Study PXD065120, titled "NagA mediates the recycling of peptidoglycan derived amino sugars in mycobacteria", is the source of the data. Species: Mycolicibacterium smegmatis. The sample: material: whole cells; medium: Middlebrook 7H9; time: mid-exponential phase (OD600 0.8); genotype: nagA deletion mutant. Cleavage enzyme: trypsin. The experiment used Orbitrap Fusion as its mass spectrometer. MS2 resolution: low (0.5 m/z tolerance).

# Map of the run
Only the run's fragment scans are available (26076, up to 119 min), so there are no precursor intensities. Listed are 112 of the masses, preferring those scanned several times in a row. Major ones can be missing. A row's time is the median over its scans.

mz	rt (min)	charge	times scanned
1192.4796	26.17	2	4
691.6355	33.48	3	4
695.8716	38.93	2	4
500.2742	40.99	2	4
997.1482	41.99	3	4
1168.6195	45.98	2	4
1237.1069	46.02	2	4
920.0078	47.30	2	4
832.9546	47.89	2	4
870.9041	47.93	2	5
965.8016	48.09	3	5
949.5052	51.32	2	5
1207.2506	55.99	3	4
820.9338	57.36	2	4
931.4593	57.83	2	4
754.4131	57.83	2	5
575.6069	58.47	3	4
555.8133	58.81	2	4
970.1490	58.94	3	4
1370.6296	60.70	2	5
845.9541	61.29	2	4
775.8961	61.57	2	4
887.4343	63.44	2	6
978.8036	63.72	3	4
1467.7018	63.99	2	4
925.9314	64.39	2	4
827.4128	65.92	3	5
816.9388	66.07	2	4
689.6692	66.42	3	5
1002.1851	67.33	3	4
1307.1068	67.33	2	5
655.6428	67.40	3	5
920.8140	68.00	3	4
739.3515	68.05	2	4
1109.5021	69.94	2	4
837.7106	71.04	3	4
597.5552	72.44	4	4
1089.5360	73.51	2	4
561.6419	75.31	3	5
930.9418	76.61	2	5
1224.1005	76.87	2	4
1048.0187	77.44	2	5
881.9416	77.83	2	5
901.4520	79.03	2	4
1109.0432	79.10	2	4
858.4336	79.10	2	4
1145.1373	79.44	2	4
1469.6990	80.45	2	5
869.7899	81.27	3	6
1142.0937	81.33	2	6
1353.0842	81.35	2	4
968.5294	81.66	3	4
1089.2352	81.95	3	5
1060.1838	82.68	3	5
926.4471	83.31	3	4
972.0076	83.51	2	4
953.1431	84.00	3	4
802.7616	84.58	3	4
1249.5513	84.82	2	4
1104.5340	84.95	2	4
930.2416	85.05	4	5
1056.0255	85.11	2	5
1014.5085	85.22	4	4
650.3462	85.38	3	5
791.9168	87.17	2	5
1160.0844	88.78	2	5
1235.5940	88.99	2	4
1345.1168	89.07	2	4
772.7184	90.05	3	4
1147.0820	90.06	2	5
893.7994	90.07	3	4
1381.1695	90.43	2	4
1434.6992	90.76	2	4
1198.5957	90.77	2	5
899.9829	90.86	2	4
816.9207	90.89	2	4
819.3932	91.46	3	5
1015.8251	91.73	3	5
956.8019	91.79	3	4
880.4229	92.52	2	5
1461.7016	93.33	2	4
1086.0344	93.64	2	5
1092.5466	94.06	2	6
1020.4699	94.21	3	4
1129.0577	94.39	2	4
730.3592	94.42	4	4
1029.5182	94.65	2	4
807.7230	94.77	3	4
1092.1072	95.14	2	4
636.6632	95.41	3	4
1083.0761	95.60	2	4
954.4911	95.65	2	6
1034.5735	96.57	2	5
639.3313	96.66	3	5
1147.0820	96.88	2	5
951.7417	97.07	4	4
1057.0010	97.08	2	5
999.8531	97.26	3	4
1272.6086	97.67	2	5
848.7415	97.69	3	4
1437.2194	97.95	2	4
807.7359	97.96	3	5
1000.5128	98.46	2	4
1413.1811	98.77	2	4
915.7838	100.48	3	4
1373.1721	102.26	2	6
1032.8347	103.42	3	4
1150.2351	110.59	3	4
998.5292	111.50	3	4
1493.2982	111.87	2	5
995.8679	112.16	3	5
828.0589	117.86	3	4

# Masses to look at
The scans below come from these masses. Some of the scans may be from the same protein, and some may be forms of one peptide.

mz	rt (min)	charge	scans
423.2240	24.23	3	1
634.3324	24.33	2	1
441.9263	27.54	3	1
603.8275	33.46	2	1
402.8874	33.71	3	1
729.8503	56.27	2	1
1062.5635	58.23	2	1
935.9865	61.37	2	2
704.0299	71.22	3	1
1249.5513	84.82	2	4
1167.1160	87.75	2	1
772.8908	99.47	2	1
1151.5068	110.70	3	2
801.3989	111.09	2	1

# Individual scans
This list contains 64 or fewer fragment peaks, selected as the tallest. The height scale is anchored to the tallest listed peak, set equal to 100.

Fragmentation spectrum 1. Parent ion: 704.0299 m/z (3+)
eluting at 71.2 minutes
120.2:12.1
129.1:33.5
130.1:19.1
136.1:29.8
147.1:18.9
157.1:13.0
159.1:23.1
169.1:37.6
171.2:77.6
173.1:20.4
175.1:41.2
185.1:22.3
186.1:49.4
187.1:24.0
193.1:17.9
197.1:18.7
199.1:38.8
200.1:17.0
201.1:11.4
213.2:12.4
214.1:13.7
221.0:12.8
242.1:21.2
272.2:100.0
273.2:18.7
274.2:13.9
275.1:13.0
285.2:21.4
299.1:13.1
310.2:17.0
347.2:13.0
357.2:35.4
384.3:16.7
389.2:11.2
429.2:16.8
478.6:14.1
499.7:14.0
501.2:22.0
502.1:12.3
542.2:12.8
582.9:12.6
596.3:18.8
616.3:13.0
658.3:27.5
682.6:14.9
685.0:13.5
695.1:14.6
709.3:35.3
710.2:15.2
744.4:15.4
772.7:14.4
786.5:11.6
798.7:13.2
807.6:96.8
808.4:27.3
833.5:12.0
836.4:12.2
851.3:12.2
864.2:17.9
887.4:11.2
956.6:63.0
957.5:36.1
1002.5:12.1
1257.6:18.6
Match: VVGQIPVC(+57.02)WDPDKDAAIAR
Match probability: 99%
Source protein: Dehydrogenase (MSMEG_1794, A0QTC7)
Fragment matches: y1-H2O = 157.1, Imm-W = 159.1, a2 = 171.2, y1 = 175.1, b2 = 199.1, b4 = 384.3, y9^2+ = 478.6, y5 = 501.2, y6 = 616.3, y12^2+ = 709.3, y7 = 744.4, y14^2+ = 807.6, b8-NH3 = 836.4, y15^2+ = 864.2, y9 or y17^2+ = 956.6, y11 = 1257.6

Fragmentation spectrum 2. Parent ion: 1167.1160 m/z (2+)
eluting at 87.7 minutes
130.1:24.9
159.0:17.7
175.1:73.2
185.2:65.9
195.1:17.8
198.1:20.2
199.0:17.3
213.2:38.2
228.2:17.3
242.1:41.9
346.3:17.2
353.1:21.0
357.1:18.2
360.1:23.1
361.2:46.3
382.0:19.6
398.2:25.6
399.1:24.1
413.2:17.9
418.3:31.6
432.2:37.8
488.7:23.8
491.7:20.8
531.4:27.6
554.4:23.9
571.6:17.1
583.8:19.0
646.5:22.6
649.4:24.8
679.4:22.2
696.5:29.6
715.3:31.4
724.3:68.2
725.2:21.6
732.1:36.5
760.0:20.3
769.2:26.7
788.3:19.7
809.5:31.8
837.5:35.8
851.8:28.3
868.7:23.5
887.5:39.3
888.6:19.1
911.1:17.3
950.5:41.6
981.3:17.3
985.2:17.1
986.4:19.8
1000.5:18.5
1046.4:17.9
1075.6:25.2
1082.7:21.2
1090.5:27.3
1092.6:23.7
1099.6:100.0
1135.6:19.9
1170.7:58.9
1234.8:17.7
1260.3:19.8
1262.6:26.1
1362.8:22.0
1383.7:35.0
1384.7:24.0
Match: LAVSTDHLINVAPDAAVVEGWR
Match probability: 99%
Source protein: Dehydrogenase (MSMEG_1794, A0QTC7)
Fragment matches: Imm-W = 159.0, y1 = 175.1, b2 = 185.2, b4-H2O = 353.1, y2 = 361.2, y3 = 418.3, y5 = 646.5, a7 = 696.5, b7 = 724.3, b7 13C = 725.2, a8 = 809.5, b8 = 837.5, y8 = 887.5, y8 13C = 888.6, b9 = 950.5, b10-H2O = 1046.4, y10-NH3 = 1082.7, y10 = 1099.6, y11 = 1170.7, b12 = 1234.8, y13 = 1383.7, y13 13C = 1384.7

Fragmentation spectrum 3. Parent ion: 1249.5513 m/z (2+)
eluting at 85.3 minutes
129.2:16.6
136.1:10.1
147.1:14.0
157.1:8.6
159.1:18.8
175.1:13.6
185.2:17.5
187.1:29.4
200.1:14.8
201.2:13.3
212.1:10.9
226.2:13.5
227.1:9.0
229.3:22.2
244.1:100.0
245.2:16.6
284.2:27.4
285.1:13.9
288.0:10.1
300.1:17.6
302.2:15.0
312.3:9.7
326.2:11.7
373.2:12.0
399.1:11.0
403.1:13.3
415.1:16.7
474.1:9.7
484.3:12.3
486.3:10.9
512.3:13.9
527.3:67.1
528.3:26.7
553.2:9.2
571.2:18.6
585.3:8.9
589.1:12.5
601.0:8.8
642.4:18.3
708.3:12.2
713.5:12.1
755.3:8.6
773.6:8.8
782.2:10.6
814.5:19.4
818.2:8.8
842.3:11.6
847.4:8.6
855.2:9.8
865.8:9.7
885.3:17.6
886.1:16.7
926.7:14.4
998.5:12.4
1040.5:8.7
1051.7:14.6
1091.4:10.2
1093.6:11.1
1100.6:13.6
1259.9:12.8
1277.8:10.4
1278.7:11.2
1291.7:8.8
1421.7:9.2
Match: DALDADGDDPNNWTLATGEPADPK
Match probability: 99%
Source protein: Bifunctional purine biosynthesis protein PurH (purH, I7GFE4)
Fragment matches: y1 = 147.1, b2 = 187.1, y2-H2O = 226.2, y2 = 244.1, b3 = 300.1, b4 = 415.1, b5 = 486.3, y5 = 527.3, y5 13C = 528.3, b8-H2O = 755.3, y9 = 885.3, y10 = 998.5

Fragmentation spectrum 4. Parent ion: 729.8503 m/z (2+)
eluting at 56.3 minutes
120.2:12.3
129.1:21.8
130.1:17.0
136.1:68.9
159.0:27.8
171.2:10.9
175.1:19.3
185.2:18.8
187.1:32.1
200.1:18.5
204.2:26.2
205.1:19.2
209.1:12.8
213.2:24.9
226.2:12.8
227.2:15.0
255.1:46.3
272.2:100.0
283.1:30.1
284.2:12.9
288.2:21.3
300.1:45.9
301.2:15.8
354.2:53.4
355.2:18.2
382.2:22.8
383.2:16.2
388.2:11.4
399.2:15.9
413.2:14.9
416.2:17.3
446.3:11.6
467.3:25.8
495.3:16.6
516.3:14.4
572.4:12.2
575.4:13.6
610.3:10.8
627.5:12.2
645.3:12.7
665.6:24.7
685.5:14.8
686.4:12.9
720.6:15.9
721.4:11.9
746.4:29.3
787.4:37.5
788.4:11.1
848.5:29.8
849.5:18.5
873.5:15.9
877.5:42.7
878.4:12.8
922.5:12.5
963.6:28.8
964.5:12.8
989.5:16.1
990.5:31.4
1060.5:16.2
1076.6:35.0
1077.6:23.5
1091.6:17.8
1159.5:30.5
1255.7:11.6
Match: FGYTLMTEQSGPK
Match probability: 99%
Source protein: Dehydrogenase (MSMEG_1794, A0QTC7)
Fragment matches: y1-H2O = 129.1, Imm-Y = 136.1, b2-H2O = 187.1, y2-H2O = 226.2, y2-NH3 = 227.2, y3-H2O = 283.1, y4 = 388.2, y5 = 516.3, y6 = 645.3, y7 = 746.4, y8 = 877.5, y8 13C = 878.4, y9 = 990.5, y10 = 1091.6

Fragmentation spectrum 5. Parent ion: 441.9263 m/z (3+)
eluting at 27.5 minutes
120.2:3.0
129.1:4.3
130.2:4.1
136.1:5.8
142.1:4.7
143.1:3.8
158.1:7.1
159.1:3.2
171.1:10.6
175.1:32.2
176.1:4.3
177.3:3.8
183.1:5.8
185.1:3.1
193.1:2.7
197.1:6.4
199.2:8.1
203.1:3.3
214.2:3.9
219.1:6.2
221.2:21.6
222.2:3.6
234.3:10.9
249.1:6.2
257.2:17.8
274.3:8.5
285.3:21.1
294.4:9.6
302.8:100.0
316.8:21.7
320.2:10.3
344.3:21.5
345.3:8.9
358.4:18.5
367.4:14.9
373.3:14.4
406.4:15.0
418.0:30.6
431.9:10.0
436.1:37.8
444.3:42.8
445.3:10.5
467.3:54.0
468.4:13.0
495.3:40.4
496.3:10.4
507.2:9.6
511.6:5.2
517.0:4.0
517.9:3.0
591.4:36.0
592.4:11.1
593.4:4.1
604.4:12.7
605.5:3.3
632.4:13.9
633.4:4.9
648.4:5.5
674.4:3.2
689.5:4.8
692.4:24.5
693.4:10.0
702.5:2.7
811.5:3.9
Match: AGRPIHTFAVVR
Match probability: 99%
Source protein: Siderophore-interacting protein (MSMEI_2452, I7FBN4)
Fragment matches: Imm-F = 120.2, b2 = 129.1, y1-NH3 = 158.1, y1 = 175.1, a3 or y2-NH3 = 257.2, y2 = 274.3, b3 = 285.3, b8^3+ = 294.4, b6^2+ = 316.8, b7-H2O^2+ = 358.4, b7^2+ = 367.4, y3 = 373.3, y7-H2O^2+ = 406.4, b8-H2O^2+ = 431.9, parent-H2O^3+ = 436.1, y4 = 444.3, y4 13C = 445.3, b9-H2O^2+ or a5 = 467.3, b5 = 495.3, b5 13C = 496.3, y5 = 591.4, y5 13C = 592.4, b6 = 632.4, b6 13C = 633.4, y6-H2O = 674.4, y6 = 692.4, y6 13C = 693.4, y7-H2O = 811.5

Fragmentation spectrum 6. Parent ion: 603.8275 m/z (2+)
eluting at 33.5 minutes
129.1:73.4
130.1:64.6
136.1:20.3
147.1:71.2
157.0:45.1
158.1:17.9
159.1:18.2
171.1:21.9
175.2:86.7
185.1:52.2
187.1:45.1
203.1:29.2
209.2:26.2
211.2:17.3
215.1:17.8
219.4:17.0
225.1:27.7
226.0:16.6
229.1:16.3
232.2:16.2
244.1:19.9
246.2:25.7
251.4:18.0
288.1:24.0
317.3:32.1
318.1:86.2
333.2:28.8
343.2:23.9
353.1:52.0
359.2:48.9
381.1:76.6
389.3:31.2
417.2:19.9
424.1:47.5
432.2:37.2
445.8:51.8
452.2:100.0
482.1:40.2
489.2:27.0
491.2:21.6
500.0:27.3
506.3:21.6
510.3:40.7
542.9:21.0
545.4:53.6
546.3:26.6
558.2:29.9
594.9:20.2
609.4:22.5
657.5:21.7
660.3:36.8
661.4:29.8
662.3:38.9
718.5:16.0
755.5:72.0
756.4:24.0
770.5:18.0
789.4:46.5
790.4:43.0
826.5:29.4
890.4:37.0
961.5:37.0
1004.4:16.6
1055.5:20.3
Match: AGDHAPLIDAVK
Match probability: 99%
Source protein: Siderophore-interacting protein (MSMEI_2452, I7FBN4)
Fragment matches: b2 = 129.1, y1 = 147.1, y2-NH3 = 229.1, b3 = 244.1, y2 = 246.2, y3 = 317.3, a4 = 353.1, b4 = 381.1, y4 = 432.2, b9^2+ = 445.8, b5 = 452.2, y5 = 545.4, parent-H2O^2+ = 594.9, b7 = 662.3, y7 = 755.5, y7 13C = 756.4, y8 = 826.5, b9 = 890.4, b10 = 961.5

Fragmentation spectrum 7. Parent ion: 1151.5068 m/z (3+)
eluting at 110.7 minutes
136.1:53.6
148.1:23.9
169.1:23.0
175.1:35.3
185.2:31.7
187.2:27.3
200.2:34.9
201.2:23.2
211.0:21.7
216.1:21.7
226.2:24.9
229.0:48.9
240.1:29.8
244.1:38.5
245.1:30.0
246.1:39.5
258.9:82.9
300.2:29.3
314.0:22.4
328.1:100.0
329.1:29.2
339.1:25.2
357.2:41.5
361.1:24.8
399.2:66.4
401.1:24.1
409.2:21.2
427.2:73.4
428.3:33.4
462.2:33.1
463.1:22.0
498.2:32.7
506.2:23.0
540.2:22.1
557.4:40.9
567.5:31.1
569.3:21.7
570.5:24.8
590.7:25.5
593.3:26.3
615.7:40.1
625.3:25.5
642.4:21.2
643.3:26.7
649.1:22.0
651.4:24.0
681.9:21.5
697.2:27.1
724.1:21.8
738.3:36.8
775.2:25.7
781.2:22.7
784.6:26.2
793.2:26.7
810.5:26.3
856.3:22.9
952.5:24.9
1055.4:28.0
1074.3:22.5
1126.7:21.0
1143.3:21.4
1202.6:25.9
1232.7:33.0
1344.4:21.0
Match: LVDALEDSDDVQDVYTNMDIPDDVAAQLDEE
Match probability: 60%
Source protein: Probable transcriptional regulatory protein MSMEG_2940/MSMEI_2866 (MSMEG_2940, A0QWH1), if the peptide is right
Fragment matches: Imm-Y = 136.1, y1 = 148.1, a2 = 185.2, a3 = 300.2, b3 = 328.1, b4 = 399.2, b7-H2O = 738.3, y7 = 775.2, b10-H2O = 1055.4, b20^2+ = 1126.7, b22^2+ = 1232.7

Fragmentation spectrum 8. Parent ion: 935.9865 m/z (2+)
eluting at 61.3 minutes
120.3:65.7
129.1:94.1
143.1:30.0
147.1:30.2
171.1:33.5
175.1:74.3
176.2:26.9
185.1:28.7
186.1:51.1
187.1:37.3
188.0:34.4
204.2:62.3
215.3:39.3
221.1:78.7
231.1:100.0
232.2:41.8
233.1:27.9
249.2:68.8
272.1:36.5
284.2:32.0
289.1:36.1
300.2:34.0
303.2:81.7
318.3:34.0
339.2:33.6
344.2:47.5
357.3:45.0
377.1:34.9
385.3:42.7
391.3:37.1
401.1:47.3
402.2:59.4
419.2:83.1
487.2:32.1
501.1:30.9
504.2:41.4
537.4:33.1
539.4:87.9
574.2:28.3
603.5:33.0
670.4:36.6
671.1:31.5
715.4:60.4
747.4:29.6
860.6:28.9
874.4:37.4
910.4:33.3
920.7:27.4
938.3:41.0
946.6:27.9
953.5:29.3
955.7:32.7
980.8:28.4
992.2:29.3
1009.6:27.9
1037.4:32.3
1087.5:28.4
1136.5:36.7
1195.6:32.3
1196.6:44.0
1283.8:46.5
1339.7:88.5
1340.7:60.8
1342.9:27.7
Match: FTLGLGSGENLNEHVVGK
Match probability: 99%
Source protein: Dehydrogenase (MSMEG_1794, A0QTC7)
Fragment matches: y1 = 147.1, y2-H2O = 186.1, y2 = 204.2, a2 = 221.1, b2-H2O = 231.1, b2 = 249.2, y3 = 303.2, b3-H2O = 344.2, a4 = 391.3, y4 = 402.2, b4 = 419.2, y5 = 539.4, y13^2+ = 670.4, b8-H2O = 715.4, y9 = 1009.6, y11 = 1195.6, y13 = 1339.7, y13 13C = 1340.7

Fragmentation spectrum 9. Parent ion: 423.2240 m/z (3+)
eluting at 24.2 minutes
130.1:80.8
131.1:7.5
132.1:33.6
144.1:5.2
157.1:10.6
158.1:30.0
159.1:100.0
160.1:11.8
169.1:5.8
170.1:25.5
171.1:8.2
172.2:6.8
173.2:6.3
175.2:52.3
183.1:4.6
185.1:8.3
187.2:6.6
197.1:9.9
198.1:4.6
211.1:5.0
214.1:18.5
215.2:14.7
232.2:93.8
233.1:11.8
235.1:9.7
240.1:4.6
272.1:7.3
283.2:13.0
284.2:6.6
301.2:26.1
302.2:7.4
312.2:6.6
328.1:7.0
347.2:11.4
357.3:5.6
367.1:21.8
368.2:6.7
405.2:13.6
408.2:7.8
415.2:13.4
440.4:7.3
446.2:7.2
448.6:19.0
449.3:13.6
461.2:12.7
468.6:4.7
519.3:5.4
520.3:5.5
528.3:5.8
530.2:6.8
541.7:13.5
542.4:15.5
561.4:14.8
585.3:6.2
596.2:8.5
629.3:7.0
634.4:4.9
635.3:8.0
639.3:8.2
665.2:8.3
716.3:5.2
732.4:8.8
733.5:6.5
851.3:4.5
Match: REELTPHMVR
Match probability: 90%
Source protein: Siderophore-interacting protein (MSMEI_2452, I7FBN4)
Fragment matches: y1-H2O = 157.1, y1-NH3 = 158.1, y1 = 175.2, y5^3+ = 214.1, y3 = 405.2, b3 = 415.2, b4 = 528.3, y4 = 542.4, b5 = 629.3, y5 = 639.3

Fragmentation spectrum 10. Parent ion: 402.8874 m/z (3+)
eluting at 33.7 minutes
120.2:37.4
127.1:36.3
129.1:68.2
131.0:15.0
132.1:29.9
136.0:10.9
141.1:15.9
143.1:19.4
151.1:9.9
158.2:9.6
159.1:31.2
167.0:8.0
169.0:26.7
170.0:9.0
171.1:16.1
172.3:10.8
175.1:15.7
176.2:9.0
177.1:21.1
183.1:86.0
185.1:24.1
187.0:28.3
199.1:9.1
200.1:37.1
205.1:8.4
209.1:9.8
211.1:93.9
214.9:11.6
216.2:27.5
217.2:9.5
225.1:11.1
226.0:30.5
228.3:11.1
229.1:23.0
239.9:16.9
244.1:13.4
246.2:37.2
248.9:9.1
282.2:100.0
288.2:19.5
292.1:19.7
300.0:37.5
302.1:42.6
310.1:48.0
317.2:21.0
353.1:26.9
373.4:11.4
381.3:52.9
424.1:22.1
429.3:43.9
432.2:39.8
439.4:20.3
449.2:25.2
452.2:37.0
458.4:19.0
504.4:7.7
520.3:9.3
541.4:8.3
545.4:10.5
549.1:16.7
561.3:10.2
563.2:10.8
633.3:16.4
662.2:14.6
Same neutral mass as scan 6, at another charge and at about the same time. The peaks in common include that scan's b2, b3, b4, b5, y2, y3, y4 and y5.
Match: AGDHAPLIDAVK
Match probability: 99%
Source protein: Siderophore-interacting protein (MSMEI_2452, I7FBN4)
Fragment matches: b2 = 129.1, b3 = 244.1, y2 = 246.2, y3 = 317.2, b4 = 381.3, y4 = 432.2, b5 = 452.2, y5 = 545.4

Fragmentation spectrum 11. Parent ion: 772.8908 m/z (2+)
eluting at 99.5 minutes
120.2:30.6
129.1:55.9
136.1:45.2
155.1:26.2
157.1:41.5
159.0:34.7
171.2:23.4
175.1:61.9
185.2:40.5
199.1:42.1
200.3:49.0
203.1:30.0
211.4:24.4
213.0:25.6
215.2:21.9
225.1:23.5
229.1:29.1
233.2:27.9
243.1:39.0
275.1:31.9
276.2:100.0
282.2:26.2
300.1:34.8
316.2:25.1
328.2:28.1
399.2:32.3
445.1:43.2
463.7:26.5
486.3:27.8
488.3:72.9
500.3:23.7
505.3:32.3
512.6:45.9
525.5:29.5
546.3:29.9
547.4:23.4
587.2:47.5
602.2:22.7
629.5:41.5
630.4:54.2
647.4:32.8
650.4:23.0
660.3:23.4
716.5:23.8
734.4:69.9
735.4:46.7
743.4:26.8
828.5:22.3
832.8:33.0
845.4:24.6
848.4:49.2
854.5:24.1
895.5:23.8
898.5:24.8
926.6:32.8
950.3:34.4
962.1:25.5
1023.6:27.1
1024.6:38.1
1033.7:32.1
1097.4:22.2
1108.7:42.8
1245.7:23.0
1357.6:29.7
Match: LADPDWLFVPDTR
Match probability: 99%
Source protein: NUDIX hydrolase (MSMEI_1410, I7FGB9)
Fragment matches: Imm-F = 120.2, a2 or y1-H2O = 157.1, Imm-W = 159.0, y1 = 175.1, b2 = 185.2, y2 = 276.2, b3-H2O = 282.2, b3 = 300.1, y4 = 488.3, y5 = 587.2, y12^2+ or y6-H2O = 716.5, y6 = 734.4, y8 = 1033.7, y10 = 1245.7

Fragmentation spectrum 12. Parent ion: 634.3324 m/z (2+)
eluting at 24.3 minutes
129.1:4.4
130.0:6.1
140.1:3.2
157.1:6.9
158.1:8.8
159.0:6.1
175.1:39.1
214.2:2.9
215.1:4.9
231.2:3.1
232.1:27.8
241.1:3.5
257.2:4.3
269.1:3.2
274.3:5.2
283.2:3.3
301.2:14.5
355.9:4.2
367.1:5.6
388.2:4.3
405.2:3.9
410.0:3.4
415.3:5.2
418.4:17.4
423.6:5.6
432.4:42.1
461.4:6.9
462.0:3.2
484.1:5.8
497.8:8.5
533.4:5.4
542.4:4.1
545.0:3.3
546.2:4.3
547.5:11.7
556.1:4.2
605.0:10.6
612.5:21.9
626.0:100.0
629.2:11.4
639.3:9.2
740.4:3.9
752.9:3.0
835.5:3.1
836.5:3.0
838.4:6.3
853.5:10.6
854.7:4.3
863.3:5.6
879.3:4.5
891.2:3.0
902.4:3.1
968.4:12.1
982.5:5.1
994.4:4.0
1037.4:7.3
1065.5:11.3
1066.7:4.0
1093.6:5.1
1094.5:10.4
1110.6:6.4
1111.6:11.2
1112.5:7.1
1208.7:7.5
The same neutral mass as scan 9, at another charge and at about the same time. Recurring here: scan 9's b3, b5, y1, y3, y4 and y5.
Match: REELTPHMVR
Match probability: 99%
Source protein: Siderophore-interacting protein (MSMEI_2452, I7FBN4)
Fragment matches: a1 = 129.1, y1-H2O = 157.1, y1-NH3 = 158.1, y1 = 175.1, y2-NH3 = 257.2, b2-NH3 = 269.1, y2 = 274.3, y3-NH3 = 388.2, y3 = 405.2, b3 = 415.3, y7-H2O^2+ = 418.4, b7^2+ = 432.4, b8^2+ = 497.8, y4 = 542.4, b9^2+ or y9-H2O^2+ = 547.5, b5 = 629.2, y5 = 639.3, y6 = 740.4, y7 = 853.5, y7 13C = 854.7, b7 = 863.3, y8 = 982.5, b8 = 994.4, a9 = 1065.5, y9-NH3 = 1094.5, y9 = 1111.6, y9 13C = 1112.5

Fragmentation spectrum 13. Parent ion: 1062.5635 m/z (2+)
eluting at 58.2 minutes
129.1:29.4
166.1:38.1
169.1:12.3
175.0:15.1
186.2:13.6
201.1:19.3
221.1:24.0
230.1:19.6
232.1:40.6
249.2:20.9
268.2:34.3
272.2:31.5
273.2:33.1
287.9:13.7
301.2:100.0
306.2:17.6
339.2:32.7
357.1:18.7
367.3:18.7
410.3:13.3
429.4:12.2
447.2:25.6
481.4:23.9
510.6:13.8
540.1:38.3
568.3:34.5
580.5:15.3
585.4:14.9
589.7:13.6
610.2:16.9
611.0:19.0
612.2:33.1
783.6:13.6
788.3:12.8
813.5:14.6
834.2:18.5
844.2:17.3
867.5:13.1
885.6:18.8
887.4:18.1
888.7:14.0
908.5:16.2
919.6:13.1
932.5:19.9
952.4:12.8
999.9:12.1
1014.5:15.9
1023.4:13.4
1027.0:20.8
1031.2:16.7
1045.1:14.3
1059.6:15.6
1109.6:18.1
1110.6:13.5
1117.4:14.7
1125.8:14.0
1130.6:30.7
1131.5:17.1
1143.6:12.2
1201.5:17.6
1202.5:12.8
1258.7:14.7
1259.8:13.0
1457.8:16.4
Match: YHPAVVAQQAATVQILSDGR
Match probability: 99%
Source protein: Dehydrogenase (MSMEG_1794, A0QTC7)
Fragment matches: y1 = 175.0, y2 = 232.1, a2 = 273.2, b2 = 301.2, b5 = 568.3, y7 = 788.3, y8 = 887.4, y10 = 1059.6, y11 = 1130.6, y11 13C = 1131.5, y12 = 1258.7, y12 13C = 1259.8, y14 = 1457.8

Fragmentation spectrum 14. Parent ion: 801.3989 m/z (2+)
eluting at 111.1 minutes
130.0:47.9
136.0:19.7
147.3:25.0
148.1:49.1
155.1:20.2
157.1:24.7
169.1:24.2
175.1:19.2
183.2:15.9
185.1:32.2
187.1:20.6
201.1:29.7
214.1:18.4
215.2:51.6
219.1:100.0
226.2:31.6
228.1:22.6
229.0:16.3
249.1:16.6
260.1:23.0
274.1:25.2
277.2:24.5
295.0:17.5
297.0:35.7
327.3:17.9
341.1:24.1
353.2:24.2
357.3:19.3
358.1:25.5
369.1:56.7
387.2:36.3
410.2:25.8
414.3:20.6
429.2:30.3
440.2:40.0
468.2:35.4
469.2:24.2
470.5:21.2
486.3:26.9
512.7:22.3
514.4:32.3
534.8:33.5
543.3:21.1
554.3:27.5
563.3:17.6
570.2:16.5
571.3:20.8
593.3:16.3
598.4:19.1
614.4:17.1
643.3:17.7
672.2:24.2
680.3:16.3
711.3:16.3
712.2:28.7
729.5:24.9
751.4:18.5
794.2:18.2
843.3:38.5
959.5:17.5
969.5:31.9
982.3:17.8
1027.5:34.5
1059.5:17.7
Match: EAADVIDELAAATIAE
Match probability: 90%
Source protein: Putative glutamate--cysteine ligase 2-3 (MSMEG_5590, A0R3T8)
Fragment matches: y1-H2O = 130.0, y1 = 148.1, b2-H2O = 183.2, b2 = 201.1, y2 = 219.1, b4-H2O = 369.1, b4 = 387.2, b5-H2O = 468.2, b5 = 486.3, a6 = 571.3, b8 = 843.3, b10 = 1027.5

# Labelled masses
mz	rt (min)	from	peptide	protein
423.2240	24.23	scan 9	REELTPHMVR	Siderophore-interacting protein (I7FBN4)
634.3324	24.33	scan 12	REELTPHMVR	Siderophore-interacting protein (I7FBN4)
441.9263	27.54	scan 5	AGRPIHTFAVVR	Siderophore-interacting protein (I7FBN4)
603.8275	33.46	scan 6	AGDHAPLIDAVK	Siderophore-interacting protein (I7FBN4)
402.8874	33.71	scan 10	AGDHAPLIDAVK	Siderophore-interacting protein (I7FBN4)
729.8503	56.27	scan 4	FGYTLMTEQSGPK	Dehydrogenase (A0QTC7)
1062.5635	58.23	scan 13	YHPAVVAQQAATVQILSDGR	Dehydrogenase (A0QTC7)
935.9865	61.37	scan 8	FTLGLGSGENLNEHVVGK	Dehydrogenase (A0QTC7)
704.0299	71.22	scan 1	VVGQIPVC(+57.02)WDPDKDAAIAR	Dehydrogenase (A0QTC7)
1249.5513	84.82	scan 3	DALDADGDDPNNWTLATGEPADPK	purH
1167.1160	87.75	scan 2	LAVSTDHLINVAPDAAVVEGWR	Dehydrogenase (A0QTC7)
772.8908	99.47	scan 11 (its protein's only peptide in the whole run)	LADPDWLFVPDTR	NUDIX hydrolase (I7FGB9) (rests on one peptide)
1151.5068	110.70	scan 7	LVDALEDSDDVQDVYTNMDIPDDVAAQLDEE (uncertain)	MSMEG_2940, if the peptide is right
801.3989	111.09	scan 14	EAADVIDELAAATIAE	MSMEG_5590

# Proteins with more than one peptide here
- Scans 1, 2, 4, 8 and 13: 5 peptides of Dehydrogenase (MSMEG_1794, A0QTC7). These scans cover residues 11-23, 86-123, 188-209 and 223-241 of its 335 residues.
- Scans 5, 6, 9, 10 and 12: 3 peptides of Siderophore-interacting protein (MSMEI_2452, I7FBN4). These scans cover residues 2-23 and 208-219 of its 290 residues.